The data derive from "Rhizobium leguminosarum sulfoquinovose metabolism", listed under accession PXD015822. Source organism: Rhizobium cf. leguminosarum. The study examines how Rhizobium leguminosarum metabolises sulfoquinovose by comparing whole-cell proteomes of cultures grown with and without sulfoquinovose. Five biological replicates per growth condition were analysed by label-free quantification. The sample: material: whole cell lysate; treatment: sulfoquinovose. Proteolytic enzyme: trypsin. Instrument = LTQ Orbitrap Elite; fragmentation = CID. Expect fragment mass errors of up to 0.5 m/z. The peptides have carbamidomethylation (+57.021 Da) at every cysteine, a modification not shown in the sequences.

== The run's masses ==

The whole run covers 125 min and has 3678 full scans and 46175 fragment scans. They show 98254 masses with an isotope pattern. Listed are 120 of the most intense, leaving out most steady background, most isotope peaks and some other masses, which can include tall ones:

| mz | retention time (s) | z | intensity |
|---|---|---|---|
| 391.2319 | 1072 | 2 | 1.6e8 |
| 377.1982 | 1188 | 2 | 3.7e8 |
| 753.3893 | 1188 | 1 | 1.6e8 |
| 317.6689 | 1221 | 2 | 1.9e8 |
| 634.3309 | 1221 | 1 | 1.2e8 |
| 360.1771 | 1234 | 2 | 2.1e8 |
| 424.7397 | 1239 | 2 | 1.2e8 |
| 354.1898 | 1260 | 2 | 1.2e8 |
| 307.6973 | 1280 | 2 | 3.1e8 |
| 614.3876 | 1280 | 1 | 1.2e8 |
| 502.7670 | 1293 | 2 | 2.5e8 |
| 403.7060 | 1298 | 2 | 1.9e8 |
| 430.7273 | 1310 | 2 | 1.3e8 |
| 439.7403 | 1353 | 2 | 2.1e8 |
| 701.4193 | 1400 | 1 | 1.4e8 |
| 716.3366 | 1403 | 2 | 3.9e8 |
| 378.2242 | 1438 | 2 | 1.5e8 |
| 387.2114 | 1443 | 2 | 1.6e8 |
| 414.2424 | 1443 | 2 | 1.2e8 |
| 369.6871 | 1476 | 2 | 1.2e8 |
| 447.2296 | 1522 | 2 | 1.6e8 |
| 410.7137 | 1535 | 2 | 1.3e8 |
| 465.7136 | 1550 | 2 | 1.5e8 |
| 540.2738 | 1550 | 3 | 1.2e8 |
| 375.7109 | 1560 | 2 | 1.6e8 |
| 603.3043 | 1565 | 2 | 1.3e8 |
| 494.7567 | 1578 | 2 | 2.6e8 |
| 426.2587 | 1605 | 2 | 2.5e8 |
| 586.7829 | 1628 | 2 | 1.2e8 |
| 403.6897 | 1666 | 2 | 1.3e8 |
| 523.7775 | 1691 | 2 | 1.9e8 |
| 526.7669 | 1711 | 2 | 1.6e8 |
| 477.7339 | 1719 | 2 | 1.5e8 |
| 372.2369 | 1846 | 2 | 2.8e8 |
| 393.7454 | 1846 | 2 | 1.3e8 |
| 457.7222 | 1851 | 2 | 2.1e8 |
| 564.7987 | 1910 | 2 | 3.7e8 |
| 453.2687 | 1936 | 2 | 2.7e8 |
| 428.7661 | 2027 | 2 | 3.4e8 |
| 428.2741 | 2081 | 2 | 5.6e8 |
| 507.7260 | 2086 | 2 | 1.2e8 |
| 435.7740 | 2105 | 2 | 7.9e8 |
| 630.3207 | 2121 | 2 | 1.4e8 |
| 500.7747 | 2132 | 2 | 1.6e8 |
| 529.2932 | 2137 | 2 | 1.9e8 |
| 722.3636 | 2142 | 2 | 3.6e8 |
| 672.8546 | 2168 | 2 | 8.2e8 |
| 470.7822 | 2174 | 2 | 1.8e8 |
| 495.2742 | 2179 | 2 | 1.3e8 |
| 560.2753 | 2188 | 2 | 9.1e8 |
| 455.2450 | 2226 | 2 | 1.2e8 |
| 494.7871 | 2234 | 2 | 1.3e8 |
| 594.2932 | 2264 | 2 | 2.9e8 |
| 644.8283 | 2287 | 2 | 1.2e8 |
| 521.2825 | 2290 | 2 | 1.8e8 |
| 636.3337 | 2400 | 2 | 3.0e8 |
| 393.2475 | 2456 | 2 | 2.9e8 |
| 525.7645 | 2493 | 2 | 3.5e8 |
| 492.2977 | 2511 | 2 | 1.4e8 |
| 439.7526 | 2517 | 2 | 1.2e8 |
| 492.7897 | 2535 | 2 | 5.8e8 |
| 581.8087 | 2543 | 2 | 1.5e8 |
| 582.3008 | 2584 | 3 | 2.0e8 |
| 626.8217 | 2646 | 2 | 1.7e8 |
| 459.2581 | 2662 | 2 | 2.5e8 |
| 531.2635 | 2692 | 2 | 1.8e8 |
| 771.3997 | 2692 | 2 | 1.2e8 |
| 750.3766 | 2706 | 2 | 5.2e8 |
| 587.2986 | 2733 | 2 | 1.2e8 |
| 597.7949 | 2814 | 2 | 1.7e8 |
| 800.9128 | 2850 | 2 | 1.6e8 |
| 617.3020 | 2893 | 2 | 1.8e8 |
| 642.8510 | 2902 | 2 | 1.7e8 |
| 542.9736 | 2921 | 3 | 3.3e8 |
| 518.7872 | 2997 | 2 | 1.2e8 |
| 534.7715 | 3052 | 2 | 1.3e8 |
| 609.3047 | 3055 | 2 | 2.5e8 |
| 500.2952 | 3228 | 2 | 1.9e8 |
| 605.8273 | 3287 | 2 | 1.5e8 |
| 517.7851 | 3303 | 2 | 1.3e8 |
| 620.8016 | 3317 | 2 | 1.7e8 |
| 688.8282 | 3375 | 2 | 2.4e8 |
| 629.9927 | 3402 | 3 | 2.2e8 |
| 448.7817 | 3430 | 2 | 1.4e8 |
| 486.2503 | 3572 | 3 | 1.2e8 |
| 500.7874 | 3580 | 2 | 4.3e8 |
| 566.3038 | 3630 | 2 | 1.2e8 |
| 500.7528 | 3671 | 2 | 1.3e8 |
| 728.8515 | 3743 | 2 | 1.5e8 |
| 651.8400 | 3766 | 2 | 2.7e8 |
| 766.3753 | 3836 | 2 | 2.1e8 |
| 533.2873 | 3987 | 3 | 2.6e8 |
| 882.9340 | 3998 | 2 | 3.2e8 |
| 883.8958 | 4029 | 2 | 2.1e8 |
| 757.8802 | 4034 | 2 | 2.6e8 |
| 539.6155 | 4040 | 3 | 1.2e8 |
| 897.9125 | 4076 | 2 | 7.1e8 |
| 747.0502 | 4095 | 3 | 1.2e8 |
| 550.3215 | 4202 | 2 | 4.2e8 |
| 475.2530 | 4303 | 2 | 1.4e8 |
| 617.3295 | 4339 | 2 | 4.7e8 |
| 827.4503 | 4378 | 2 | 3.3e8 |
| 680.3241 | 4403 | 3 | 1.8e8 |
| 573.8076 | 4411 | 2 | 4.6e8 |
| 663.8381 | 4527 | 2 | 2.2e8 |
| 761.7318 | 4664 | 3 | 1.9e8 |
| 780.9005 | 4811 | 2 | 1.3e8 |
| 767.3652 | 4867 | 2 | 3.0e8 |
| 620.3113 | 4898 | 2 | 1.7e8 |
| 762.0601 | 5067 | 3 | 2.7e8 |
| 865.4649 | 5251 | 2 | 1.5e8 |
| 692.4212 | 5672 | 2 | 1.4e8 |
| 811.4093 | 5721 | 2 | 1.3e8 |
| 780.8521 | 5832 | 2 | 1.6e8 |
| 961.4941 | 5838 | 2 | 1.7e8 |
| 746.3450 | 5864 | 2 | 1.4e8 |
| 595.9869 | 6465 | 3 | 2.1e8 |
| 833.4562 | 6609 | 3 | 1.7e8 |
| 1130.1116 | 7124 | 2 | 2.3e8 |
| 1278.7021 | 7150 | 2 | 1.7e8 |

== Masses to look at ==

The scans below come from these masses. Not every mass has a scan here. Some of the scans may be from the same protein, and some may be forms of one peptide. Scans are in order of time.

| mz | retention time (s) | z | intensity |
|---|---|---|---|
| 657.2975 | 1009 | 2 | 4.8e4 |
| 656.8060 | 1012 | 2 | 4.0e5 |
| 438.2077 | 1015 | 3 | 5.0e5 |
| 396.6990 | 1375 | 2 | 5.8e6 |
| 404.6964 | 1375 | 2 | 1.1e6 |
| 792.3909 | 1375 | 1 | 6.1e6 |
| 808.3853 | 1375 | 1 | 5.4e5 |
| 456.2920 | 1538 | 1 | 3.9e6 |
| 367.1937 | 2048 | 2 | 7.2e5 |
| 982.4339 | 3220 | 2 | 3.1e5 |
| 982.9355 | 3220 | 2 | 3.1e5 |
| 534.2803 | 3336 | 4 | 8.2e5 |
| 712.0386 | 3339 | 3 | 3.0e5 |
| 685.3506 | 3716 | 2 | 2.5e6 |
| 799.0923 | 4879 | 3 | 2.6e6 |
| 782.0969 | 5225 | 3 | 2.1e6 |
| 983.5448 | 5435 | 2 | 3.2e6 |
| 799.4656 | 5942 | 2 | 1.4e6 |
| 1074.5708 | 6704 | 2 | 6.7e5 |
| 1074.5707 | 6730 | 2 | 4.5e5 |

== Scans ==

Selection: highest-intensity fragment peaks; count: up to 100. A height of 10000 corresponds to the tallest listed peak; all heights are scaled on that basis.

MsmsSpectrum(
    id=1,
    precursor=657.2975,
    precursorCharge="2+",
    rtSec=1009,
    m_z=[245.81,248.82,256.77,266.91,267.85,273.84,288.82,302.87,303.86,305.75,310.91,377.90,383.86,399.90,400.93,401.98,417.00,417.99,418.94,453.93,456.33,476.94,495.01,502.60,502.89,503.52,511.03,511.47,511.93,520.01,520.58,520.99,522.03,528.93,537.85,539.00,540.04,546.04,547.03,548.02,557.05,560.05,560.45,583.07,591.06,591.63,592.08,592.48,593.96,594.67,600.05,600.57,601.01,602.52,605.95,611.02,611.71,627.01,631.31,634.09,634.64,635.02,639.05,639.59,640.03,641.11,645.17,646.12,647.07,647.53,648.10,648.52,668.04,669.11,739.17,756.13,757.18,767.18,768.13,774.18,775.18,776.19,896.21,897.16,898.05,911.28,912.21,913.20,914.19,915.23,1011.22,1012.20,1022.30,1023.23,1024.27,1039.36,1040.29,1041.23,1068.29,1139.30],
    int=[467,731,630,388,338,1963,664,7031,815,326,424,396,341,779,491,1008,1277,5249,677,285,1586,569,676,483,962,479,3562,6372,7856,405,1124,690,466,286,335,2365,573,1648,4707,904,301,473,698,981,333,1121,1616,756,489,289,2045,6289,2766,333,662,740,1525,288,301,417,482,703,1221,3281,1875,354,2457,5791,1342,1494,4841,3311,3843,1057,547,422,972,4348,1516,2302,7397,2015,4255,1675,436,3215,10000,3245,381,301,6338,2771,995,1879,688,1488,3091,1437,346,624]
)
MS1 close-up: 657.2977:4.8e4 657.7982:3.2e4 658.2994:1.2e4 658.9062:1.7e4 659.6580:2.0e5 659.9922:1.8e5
Annotation: 302.87 [y3+], 417.99 [y4+], 547.03 [y5+], 646.12 [y6+], 775.18 [y7+], 912.21 [y8+], 1040.29 [y9+], 520.58 [y9++], 600.57 [y10++], 273.84 [b2+], 401.98 [b3+], 539.00 [b4+], 668.04 [b5+], 767.18 [b6+], 896.21 [b7+], 1011.22 [b8+], 1068.29 [b9+], 1139.30 [b10+], 757.18 [y7-H2O+], 1022.30 [y9-H2O+], 1023.23 [y9-NH3+], 520.99 [b4-H2O+], 511.03 [a4+], 739.17 [a6+], 648.10 [parent-H2O++], 418.94 [y4+ M+1], 540.04 [b4+ M+1], 548.02 [y5+ M+1], 647.07 [y6+ M+1], 669.11 [b5+ M+1], 768.13 [b6+ M+1], 776.19 [y7+ M+1], 897.16 [b7+ M+1], 913.20 [y8+ M+1], 1012.20 [b8+ M+1], 1024.27 [y9-NH3+ M+1], 1041.23 [y9+ M+1]
Leading candidate: LCQHEVEN[+0.9840]GAR - firm, 98%

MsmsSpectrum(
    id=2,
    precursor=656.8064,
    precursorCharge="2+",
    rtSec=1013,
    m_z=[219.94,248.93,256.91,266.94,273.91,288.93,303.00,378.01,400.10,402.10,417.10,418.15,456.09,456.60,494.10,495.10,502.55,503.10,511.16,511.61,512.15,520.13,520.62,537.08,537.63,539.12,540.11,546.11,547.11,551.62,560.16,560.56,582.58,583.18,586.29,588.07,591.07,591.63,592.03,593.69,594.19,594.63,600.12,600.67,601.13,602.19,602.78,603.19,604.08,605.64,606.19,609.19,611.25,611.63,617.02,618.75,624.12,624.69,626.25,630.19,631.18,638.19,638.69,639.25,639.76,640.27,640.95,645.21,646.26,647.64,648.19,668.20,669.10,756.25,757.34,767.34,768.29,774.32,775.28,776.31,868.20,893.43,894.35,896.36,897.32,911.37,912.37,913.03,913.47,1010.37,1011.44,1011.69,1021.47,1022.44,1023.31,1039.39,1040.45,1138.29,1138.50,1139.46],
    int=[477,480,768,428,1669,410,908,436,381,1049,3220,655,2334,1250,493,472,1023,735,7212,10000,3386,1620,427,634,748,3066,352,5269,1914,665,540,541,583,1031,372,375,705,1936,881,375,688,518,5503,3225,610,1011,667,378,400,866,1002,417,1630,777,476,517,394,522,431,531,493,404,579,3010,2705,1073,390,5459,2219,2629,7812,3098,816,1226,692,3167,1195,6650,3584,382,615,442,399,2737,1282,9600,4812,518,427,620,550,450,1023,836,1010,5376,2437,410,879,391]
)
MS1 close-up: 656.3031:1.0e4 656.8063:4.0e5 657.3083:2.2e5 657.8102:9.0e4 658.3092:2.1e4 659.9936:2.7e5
Against scan 1, this peptide measures about 0.98 Da lighter. Recurring here: scan 1's b3+, b4+, b5+, b6+, b7+, y3+, y9++ and y10++.
Annotation: 303.00 [y3+], 417.10 [y4+], 546.11 [y5+], 645.21 [y6+], 774.32 [y7+], 911.37 [y8+], 456.09 [y8++], 1039.39 [y9+], 520.13 [y9++], 600.12 [y10++], 402.10 [b3+], 539.12 [b4+], 668.20 [b5+], 767.34 [b6+], 896.36 [b7+], 1010.37 [b8+], 1138.50 [b10+], 400.10 [y4-NH3+], 756.25 [y7-H2O+], 893.43 [y8-H2O+], 1021.47 [y9-H2O+], 273.91 [b2+ or y5++], 511.16 [a4+ or y9-H2O++], 648.19 [parent-H2O++], 418.15 [y4+ M+1], 540.11 [b4+ M+1], 547.11 [y5+ M+1], 646.26 [y6+ M+1], 669.10 [b5+ M+1], 768.29 [b6+ M+1], 775.28 [y7+ M+1], 897.32 [b7+ M+1], 912.37 [y8+ M+1], 1022.44 [y9-H2O+ M+1], 1040.45 [y9+ M+1], 1139.46 [b10+ M+1]
Leading candidate: LCQHEVENGAR - firm, 99%

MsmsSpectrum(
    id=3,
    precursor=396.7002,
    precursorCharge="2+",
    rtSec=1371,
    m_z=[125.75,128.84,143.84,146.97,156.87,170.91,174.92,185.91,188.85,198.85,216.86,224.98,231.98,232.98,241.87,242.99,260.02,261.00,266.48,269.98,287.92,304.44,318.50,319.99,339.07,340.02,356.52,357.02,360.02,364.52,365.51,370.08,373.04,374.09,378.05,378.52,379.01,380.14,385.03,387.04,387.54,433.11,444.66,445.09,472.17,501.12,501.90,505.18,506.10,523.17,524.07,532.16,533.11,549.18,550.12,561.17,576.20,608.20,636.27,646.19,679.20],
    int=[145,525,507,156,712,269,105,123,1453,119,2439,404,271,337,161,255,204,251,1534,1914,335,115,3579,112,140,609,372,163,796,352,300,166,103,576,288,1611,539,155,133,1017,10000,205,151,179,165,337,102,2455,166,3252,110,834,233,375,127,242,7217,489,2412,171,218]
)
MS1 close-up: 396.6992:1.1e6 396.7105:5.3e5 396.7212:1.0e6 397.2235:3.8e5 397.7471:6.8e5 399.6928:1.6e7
Annotation: 374.09 [y3+], 505.18 [y4+], 576.20 [y5+], 216.86 [b2+], 287.92 [b3+], 242.99 [y2-NH3+], 269.98 [b3-H2O+], 188.85 [a2+], 387.54 [parent-H2O++], 506.10 [y4+ M+1]
Leading candidate: DTAMNIK - firm, 99%

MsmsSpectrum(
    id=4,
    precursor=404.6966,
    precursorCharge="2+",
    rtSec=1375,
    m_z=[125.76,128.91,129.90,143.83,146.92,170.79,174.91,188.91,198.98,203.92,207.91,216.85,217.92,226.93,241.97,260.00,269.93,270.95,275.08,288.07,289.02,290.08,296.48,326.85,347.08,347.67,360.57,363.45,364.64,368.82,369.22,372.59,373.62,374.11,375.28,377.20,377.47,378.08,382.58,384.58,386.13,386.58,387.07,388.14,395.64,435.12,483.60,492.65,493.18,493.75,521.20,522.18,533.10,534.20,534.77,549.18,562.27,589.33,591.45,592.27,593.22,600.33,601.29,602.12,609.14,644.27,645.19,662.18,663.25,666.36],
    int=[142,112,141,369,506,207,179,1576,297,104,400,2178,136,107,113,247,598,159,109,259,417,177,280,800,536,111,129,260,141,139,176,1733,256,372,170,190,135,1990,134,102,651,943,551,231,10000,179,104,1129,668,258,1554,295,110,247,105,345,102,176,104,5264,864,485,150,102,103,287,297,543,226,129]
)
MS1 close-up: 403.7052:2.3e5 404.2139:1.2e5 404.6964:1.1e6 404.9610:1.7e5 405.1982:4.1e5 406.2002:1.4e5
Relative to scan 3, the neutral mass is about 15.99 Da heavier. The peaks in common include that scan's b2+, b3+ and y3+. Moved by the same mass: scan 3's y4+ to 521.20, y5+ to 592.27.
Annotation: 146.92 [y1+], 374.11 [y3+], 521.20 [y4+], 592.27 [y5+], 347.08 [y6++], 216.85 [b2+], 288.07 [b3+], 549.18 [b5+], 662.18 [b6+], 198.98 [b2-H2O+], 269.93 [b3-H2O+], 644.27 [b6-H2O+], 645.19 [b6-NH3+], 188.91 [a2+], 395.64 [parent-H2O++], 522.18 [y4+ M+1], 593.22 [y5+ M+1], 663.25 [b6+ M+1]
Leading candidate: DTAM[+15.9949]NIK - firm, 99%

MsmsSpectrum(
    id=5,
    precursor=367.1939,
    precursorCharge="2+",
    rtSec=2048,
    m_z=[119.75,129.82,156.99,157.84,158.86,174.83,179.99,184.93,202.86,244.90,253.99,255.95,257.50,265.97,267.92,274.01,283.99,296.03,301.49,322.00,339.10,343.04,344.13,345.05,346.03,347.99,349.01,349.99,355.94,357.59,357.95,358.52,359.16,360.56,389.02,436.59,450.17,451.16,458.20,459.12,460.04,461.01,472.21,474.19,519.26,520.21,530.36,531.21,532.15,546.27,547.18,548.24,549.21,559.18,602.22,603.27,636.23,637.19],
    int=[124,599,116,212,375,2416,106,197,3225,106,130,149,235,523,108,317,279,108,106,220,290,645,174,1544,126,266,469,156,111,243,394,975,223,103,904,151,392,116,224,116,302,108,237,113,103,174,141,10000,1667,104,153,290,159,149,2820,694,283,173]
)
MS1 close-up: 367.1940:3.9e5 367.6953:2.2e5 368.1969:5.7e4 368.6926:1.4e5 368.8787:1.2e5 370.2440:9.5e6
Annotation: 389.02 [y3+], 531.21 [y5+], 265.97 [y5++], 202.86 [b2+], 345.05 [b4+], 157.84 [y1-NH3+], 174.83 [y1+ or a2+], 532.15 [y5+ M+1]
Leading candidate: TTAADVR - good, 85%

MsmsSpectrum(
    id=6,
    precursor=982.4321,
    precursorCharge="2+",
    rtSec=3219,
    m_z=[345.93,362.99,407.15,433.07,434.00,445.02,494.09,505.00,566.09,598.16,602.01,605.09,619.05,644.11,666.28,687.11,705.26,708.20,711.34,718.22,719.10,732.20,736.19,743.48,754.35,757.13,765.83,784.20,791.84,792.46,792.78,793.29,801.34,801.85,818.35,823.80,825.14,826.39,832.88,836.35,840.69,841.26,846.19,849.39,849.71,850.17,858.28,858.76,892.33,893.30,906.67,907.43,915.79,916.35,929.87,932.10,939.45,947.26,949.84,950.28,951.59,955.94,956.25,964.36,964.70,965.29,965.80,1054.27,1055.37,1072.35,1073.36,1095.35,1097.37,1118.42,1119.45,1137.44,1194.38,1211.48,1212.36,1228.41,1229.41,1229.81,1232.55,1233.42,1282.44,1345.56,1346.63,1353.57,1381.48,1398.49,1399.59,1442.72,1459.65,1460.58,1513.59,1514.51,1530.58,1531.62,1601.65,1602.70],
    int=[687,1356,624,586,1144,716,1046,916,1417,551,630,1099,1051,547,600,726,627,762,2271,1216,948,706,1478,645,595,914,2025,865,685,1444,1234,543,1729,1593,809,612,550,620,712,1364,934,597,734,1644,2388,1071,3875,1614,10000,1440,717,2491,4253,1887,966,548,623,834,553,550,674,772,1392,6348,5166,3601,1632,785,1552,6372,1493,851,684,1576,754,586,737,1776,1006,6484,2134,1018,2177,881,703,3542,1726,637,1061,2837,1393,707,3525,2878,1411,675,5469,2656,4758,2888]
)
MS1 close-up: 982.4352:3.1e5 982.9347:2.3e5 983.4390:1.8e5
Annotation: 362.99 [y3+], 434.00 [y4+], 505.00 [y5+], 619.05 [y6+], 732.20 [y7+], 846.19 [y8+], 1072.35 [y10+], 1228.41 [y11+], 1398.49 [y13+], 1513.59 [y14+], 566.09 [b5+], 736.19 [b7+], 892.33 [b8+], 1118.42 [b10+], 1232.55 [b11+], 1345.56 [b12+], 1459.65 [b13+], 1530.58 [b14+], 765.83 [b14++], 1601.65 [b15+], 801.34 [b15++], 915.79 [b17++], 345.93 [y3-NH3+], 602.01 [y6-NH3+], 1054.27 [y10-H2O+], 1055.37 [y10-NH3+], 1211.48 [y11-NH3+], 433.07 [b4-H2O+], 605.09 [b6-H2O+], 718.22 [b7-H2O+], 708.20 [a7+], 858.28 [y16++ or b16++], 893.30 [b8+ M+1], 1073.36 [y10+ M+1], 1119.45 [b10+ M+1], 1212.36 [y11-NH3+ M+1], 1229.41 [y11+ M+1], 1233.42 [b11+ M+1], 1346.63 [b12+ M+1], 1399.59 [y13+ M+1], 1460.58 [b13+ M+1], 1514.51 [y14+ M+1], 1531.62 [b14+ M+1], 1602.70 [b15+ M+1]
Leading candidate: TFSDDGIRPENLNAANDD - firm, 99%

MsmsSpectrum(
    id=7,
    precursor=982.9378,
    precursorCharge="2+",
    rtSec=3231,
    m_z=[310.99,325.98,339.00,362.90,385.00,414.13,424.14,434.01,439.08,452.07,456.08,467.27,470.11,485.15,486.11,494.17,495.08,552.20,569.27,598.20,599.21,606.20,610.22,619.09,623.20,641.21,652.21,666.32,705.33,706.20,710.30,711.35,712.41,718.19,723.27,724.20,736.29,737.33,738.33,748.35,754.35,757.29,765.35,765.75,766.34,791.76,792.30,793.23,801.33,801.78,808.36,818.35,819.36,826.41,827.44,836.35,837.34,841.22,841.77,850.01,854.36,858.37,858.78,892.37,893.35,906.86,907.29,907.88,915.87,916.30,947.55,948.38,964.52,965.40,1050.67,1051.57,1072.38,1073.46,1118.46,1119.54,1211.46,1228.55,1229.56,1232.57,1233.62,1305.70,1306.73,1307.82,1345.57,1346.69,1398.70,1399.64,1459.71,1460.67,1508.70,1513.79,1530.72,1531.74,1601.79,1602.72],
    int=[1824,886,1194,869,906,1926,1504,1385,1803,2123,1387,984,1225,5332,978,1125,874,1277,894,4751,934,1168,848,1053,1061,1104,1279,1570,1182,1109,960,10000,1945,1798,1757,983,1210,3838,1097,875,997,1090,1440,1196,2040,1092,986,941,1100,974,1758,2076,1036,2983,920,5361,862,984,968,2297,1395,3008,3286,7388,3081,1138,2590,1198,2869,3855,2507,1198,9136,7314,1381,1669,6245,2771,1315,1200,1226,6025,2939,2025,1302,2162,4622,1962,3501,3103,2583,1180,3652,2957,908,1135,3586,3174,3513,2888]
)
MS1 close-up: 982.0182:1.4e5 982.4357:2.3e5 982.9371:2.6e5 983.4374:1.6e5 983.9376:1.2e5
Annotation: 434.01 [y4+], 619.09 [y6+], 1072.38 [y10+], 1228.55 [y11+], 1398.70 [y13+], 623.20 [b6+], 736.29 [b7+], 892.37 [b8+], 1118.46 [b10+], 1232.57 [b11+], 1345.57 [b12+], 1459.71 [b13+], 1530.72 [b14+], 1601.79 [b15+], 858.37 [y16++ or b16++], 893.35 [b8+ M+1], 1073.46 [y10+ M+1], 1229.56 [y11+ M+1], 1233.62 [b11+ M+1], 1346.69 [b12+ M+1], 1399.64 [y13+ M+1], 1460.67 [b13+ M+1], 1531.74 [b14+ M+1], 1602.72 [b15+ M+1]
Leading candidate: TFSDDGIRPENLNAANDD at M+1 - firm, 99%

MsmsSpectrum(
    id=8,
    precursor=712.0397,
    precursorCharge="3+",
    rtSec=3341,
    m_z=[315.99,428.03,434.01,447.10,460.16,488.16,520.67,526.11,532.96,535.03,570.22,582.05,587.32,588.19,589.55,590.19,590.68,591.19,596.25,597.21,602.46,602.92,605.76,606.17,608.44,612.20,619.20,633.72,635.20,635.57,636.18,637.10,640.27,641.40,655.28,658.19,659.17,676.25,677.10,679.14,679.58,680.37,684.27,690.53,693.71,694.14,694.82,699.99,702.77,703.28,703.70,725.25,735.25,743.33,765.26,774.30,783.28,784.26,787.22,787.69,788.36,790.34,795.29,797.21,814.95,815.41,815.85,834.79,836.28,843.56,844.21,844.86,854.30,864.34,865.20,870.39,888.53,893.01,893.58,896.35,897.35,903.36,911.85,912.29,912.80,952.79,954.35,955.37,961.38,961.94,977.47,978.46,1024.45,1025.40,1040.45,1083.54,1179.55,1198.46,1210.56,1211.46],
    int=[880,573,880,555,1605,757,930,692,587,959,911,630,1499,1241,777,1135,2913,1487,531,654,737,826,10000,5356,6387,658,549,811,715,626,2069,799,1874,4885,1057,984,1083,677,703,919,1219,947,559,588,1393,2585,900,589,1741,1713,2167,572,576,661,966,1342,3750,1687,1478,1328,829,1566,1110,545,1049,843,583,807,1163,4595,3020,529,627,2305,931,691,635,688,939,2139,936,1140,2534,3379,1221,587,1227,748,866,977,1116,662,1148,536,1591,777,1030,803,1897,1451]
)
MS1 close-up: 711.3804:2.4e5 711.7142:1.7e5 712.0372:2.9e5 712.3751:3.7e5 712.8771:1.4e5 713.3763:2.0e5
Annotation: 587.32 [y5+], 658.19 [y6+], 795.29 [y7+], 590.68 [y11++], 843.56 [y16++], 912.29 [y17++], 608.44 [y17+++], 961.38 [y18++], 954.35 [b9+], 1083.54 [b10+], 774.30 [b15++], 888.53 [b17++], 641.40 [y18+++ or y6-NH3+], 814.95 [y15++ or b16-H2O++], 955.37 [b9+ M+1]
Leading candidate: VLVHGSVFDEANAHAVELAR - firm, 99%

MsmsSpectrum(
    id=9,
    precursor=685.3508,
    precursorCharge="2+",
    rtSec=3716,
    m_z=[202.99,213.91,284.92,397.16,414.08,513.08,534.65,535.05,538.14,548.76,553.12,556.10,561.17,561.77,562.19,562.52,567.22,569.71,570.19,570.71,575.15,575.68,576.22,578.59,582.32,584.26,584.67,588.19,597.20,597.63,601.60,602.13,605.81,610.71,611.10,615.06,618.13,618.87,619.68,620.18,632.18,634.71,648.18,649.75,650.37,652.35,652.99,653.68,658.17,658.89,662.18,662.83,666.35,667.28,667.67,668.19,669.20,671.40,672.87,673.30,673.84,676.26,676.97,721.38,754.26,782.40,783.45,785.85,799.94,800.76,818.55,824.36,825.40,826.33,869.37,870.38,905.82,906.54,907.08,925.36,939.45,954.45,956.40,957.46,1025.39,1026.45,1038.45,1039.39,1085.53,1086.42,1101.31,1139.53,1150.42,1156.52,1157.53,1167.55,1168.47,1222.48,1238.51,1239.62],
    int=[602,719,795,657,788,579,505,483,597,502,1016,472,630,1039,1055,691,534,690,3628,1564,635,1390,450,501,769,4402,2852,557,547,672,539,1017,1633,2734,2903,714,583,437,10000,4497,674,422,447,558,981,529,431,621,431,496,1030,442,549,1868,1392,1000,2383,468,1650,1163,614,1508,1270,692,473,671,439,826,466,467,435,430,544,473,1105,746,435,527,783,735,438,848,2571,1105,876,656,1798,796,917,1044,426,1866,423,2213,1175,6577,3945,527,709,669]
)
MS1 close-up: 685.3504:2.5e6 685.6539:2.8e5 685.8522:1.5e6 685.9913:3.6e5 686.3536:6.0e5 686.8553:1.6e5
Annotation: no assignments
Leading candidate: unidentified

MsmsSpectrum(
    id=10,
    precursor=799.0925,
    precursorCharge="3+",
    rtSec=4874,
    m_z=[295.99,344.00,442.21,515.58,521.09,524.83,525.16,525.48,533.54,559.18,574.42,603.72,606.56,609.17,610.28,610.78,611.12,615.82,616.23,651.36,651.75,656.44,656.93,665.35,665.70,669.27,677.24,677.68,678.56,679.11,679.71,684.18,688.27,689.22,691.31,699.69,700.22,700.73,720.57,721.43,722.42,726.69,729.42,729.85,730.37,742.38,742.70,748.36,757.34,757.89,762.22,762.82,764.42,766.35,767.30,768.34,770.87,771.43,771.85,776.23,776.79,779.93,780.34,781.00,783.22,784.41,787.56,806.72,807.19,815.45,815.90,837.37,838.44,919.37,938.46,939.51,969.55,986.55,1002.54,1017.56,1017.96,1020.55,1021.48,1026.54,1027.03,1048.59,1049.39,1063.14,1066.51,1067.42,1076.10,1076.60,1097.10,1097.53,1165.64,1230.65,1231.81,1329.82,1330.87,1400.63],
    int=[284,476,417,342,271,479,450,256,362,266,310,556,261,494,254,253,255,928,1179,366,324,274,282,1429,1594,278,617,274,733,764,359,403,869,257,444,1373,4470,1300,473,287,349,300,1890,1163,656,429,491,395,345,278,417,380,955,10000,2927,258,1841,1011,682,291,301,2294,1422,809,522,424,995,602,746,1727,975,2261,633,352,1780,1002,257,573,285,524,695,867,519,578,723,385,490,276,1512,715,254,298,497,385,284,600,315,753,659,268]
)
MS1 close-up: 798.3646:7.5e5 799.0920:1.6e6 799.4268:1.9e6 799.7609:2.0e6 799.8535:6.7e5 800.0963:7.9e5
Annotation: 669.27 [y7+], 766.35 [y8+], 837.37 [y9+], 938.46 [y10+], 1066.51 [y11+], 1165.64 [y12+], 688.27 [y14++], 1026.54 [y20++], 1076.10 [y21++], 691.31 [b6+], 1020.55 [b9+], 1230.65 [b11+], 616.23 [b11++], 1329.82 [b12+], 665.70 [b12++], 729.42 [b13++], 779.93 [b14++], 815.45 [b15++], 748.36 [y8-H2O+], 787.56 [y16-H2O++], 1002.54 [b9-H2O+], 770.87 [b14-H2O++], 767.30 [y8+ M+1], 838.44 [y9+ M+1], 939.51 [y10+ M+1], 1021.48 [b9+ M+1], 1067.42 [y11+ M+1], 1231.81 [b11+ M+1], 1330.87 [b12+ M+1]
Leading candidate: PFVPLHLDTPLVQTAPGYSASGK - firm, 99%

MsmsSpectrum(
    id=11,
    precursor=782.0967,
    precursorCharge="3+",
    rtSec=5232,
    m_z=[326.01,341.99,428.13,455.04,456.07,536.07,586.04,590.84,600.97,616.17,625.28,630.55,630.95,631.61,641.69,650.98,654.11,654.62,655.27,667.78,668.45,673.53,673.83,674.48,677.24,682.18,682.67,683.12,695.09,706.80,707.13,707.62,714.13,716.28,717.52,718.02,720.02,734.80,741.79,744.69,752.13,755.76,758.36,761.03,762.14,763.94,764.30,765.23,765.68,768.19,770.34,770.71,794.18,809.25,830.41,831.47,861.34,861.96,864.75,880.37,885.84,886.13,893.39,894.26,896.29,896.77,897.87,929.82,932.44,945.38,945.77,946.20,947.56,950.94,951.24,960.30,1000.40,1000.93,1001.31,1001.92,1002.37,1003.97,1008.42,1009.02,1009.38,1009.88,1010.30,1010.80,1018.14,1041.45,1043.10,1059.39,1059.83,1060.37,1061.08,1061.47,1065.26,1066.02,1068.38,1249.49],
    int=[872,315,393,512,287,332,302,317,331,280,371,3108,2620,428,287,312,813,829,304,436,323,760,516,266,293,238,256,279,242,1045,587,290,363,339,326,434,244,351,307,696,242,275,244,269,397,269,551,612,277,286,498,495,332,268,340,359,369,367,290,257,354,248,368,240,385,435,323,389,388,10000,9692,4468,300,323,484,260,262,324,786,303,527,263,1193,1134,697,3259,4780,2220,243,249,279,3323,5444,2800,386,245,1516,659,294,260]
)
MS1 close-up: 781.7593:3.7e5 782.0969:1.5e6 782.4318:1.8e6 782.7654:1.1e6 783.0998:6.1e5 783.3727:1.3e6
Annotation: 1008.42 [y9+], 945.38 [y19++], 630.55 [y19+++], 1010.30 [y20++], 1059.83 [y21++], 706.80 [y21+++], 326.01 [b3+]
Leading candidate: ILVEPACGAALAVADVHAGLLQR - firm, 99%

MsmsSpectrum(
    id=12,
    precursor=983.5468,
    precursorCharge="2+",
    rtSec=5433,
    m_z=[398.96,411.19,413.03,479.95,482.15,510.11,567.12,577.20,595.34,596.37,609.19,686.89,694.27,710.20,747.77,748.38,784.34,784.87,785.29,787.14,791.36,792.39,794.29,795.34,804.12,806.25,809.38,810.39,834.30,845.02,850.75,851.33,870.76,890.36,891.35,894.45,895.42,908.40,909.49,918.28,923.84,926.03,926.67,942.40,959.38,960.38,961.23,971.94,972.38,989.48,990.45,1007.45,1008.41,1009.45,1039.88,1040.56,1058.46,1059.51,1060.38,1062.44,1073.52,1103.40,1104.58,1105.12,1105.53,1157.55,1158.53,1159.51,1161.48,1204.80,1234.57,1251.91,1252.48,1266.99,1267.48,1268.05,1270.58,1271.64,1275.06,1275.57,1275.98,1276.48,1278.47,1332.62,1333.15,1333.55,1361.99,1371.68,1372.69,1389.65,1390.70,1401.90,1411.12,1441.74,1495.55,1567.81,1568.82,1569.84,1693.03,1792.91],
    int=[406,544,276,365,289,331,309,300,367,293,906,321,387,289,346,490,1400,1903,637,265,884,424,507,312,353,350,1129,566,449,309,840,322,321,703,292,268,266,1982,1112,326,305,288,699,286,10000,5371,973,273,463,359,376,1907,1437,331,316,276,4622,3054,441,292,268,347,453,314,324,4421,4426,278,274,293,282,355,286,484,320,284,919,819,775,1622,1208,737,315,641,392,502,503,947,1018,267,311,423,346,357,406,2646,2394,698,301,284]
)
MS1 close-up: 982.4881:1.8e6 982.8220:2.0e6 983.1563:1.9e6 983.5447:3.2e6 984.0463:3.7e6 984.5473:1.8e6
Annotation: 959.38 [y9+], 1058.46 [y10+], 1157.55 [y11+], 1270.58 [y12+], 1371.68 [y13+], 1567.81 [y15+], 784.87 [y15++], 595.34 [b6+], 809.38 [b8+], 908.40 [b9+], 1007.45 [b10+], 1104.58 [b11+], 942.40 [y9-NH3+], 577.20 [b6-H2O+], 791.36 [b8-H2O+], 890.36 [b9-H2O+], 989.48 [b10-H2O+], 810.39 [b8+ M+1], 891.35 [b9-H2O+ M+1], 909.49 [b9+ M+1], 960.38 [y9+ M+1], 1008.41 [b10+ M+1], 1059.51 [y10+ M+1], 1271.64 [y12+ M+1], 1372.69 [y13+ M+1], 1568.82 [y15+ M+1]
Leading candidate: ALDVPVTIVVPETTAADVR - firm, 99%

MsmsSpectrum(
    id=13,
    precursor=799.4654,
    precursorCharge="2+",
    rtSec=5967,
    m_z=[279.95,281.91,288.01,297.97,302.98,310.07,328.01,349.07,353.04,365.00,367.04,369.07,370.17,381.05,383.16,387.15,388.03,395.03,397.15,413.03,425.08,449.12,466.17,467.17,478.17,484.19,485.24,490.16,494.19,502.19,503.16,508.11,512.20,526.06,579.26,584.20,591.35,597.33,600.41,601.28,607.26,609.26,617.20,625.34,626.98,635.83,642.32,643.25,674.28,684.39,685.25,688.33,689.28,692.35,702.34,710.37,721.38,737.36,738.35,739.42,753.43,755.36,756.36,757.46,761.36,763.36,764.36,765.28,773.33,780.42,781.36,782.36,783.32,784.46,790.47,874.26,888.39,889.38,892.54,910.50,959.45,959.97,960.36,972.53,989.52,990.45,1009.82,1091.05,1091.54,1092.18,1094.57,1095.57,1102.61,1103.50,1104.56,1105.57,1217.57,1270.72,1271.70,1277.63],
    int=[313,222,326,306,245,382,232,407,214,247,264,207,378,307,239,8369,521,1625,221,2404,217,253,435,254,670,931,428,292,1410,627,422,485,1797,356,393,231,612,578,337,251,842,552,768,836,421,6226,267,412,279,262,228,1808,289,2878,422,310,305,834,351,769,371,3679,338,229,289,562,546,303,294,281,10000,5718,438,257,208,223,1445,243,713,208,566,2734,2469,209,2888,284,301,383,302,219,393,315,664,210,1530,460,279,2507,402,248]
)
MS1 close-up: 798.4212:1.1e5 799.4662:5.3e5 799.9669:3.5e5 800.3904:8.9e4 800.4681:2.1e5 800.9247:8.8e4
Annotation: 688.33 [y7+], 888.39 [y9+], 989.52 [y10+], 1102.61 [y11+], 1270.72 [y13+], 635.83 [y13++], 609.26 [b6+], 710.37 [b7+], 910.50 [b9+], 478.17 [b5-H2O+], 591.35 [b6-H2O+], 892.54 [b9-H2O+], 1277.63 [b13-H2O+], 692.35 [b7-H2O+ or y14++], 689.28 [y7+ M+1], 889.38 [y9+ M+1], 990.45 [y10+ M+1], 1103.50 [y11+ M+1], 1271.70 [y13+ M+1]
Leading candidate: ITLPAITSIANSLGAR - firm, 99%

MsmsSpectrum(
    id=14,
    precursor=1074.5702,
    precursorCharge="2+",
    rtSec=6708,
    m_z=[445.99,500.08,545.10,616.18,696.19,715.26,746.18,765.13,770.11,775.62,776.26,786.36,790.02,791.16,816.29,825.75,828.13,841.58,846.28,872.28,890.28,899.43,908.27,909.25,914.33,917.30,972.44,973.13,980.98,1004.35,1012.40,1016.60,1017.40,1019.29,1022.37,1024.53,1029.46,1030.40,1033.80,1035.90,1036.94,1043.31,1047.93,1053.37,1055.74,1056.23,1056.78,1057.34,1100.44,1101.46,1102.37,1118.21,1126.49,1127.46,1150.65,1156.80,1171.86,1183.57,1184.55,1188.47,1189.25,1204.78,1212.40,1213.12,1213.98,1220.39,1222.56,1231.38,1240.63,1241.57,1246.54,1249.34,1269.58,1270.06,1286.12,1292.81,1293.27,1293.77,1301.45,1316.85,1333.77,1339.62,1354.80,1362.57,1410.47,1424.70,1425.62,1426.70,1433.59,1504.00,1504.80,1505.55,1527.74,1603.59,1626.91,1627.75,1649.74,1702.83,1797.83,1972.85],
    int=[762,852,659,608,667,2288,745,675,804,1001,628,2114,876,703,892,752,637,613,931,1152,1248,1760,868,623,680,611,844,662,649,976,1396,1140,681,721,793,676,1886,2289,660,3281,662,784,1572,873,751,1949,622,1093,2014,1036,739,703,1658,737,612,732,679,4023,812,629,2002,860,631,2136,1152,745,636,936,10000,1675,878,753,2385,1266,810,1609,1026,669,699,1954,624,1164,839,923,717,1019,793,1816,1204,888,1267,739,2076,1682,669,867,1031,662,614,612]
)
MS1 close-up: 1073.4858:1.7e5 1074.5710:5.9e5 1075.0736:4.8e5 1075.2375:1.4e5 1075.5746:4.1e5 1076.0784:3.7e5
Annotation: 445.99 [y4+], 545.10 [y5+], 715.26 [y7+], 786.36 [y8+], 899.43 [y9+], 1012.40 [y10+], 1126.49 [y12+], 1183.57 [y13+], 1240.63 [y14+], 1339.62 [y15+], 1426.70 [y16+], 1527.74 [y17+], 1626.91 [y18+], 908.27 [b8+], 1022.37 [b10+], 1249.34 [b13+], 1362.57 [b14+], 1433.59 [b15+], 1603.59 [b17+], 1702.83 [b18+], 1222.56 [y14-H2O+], 890.28 [b8-H2O+], 1004.35 [b10-H2O+], 1231.38 [b13-H2O+], 909.25 [b8+ M+1], 1127.46 [y12+ M+1], 1184.55 [y13+ M+1], 1241.57 [y14+ M+1]
Leading candidate: FDCVVTSVGGGGLLAGIVEGLK - firm, 99%

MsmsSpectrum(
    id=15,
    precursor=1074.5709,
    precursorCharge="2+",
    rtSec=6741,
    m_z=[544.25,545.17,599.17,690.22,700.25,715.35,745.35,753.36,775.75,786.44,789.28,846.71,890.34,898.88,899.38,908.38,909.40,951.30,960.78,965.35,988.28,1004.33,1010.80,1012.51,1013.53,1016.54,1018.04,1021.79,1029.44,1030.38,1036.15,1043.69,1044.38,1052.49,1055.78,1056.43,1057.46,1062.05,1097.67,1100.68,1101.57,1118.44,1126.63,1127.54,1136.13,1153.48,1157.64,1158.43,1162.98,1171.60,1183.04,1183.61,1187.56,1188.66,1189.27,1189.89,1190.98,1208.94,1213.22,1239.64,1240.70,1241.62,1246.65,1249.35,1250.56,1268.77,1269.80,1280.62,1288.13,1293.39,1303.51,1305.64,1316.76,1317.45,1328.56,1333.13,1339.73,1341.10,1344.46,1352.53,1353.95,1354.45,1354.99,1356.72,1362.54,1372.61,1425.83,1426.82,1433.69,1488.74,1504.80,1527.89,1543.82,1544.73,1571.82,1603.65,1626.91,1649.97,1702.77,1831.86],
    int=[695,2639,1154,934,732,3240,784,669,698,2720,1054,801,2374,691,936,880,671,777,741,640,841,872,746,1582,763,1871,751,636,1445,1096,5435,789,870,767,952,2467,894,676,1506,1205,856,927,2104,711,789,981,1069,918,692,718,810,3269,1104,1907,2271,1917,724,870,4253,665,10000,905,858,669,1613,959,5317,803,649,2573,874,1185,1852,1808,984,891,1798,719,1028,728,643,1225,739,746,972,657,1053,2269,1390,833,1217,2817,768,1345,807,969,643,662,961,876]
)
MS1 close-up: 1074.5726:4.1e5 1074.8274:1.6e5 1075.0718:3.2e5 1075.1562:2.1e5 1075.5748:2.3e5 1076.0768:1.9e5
Same precursor as scan 14. Recurring here: scan 14's y10+, y12+, y13+, y14+, y15+, y16+, y17+ and y18+.
Annotation: 545.17 [y5+], 715.35 [y7+], 786.44 [y8+], 899.38 [y9+], 1012.51 [y10+], 1126.63 [y12+], 1183.61 [y13+], 1240.70 [y14+], 1339.73 [y15+], 1426.82 [y16+], 1527.89 [y17+], 1626.91 [y18+], 908.38 [b8+], 965.35 [b9+], 1362.54 [b14+], 1433.69 [b15+], 1603.65 [b17+], 1702.77 [b18+], 1831.86 [b19+], 1052.49 [y11-NH3+], 890.34 [b8-H2O+], 1004.33 [b10-H2O+], 1118.44 [b12-H2O+], 1013.53 [y10+ M+1], 1127.54 [y12+ M+1], 1241.62 [y14+ M+1]
Leading candidate: FDCVVTSVGGGGLLAGIVEGLK - firm, 99%

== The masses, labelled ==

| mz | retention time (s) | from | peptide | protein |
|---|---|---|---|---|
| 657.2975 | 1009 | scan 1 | LCQHEVEN[+0.9840]GAR | a variant or close relative of L-serine ammonia-lyase (A0A7Y2R1S4) |
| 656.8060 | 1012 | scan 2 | LCQHEVENGAR | a variant or close relative of L-serine ammonia-lyase (A0A7Y2R1S4) |
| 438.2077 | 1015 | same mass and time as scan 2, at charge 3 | LCQHEVENGAR | a variant or close relative of L-serine ammonia-lyase (A0A7Y2R1S4) |
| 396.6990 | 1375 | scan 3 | DTAMNIK | rpsM |
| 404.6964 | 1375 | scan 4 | DTAM[+15.9949]NIK | rpsM |
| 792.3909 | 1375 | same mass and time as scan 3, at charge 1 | DTAMNIK | rpsM |
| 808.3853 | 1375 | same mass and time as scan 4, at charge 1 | DTAM[+15.9949]NIK | rpsM |
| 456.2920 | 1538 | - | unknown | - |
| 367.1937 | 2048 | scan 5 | TTAADVR | L-serine ammonia-lyase (A0A7Y2R1S4) |
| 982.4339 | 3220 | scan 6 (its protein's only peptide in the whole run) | TFSDDGIRPENLNAANDD | Helix-turn-helix domain-containing protein (A0A7Y2W4V6) (rests on one peptide) |
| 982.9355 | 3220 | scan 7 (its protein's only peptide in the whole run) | TFSDDGIRPENLNAANDD at M+1 | Helix-turn-helix domain-containing protein (A0A7Y2W4V6) (rests on one peptide) |
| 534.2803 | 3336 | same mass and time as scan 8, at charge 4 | VLVHGSVFDEANAHAVELAR | L-serine ammonia-lyase (A0A7Y2R1S4) |
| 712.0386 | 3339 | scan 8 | VLVHGSVFDEANAHAVELAR | L-serine ammonia-lyase (A0A7Y2R1S4) |
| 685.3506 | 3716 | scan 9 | unknown | - |
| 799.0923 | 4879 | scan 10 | PFVPLHLDTPLVQTAPGYSASGK | L-serine ammonia-lyase (A0A7Y2R1S4) |
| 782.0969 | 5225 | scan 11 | ILVEPACGAALAVADVHAGLLQR | L-serine ammonia-lyase (A0A7Y2R1S4) |
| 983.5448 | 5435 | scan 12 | ALDVPVTIVVPETTAADVR | L-serine ammonia-lyase (A0A7Y2R1S4) |
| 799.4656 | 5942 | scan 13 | ITLPAITSIANSLGAR | L-serine ammonia-lyase (A0A7Y2R1S4) |
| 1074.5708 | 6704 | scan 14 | FDCVVTSVGGGGLLAGIVEGLK | L-serine ammonia-lyase (A0A7Y2R1S4) |
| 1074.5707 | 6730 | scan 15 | FDCVVTSVGGGGLLAGIVEGLK | L-serine ammonia-lyase (A0A7Y2R1S4) |

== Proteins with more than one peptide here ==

- Scans 1, 2, 5, 8, 10, 11, 12, 13, 14 and 15: 8 peptides of L-serine ammonia-lyase (HLI17_05345, A0A7Y2R1S4, Rhizobium laguerreae) or of its close relatives.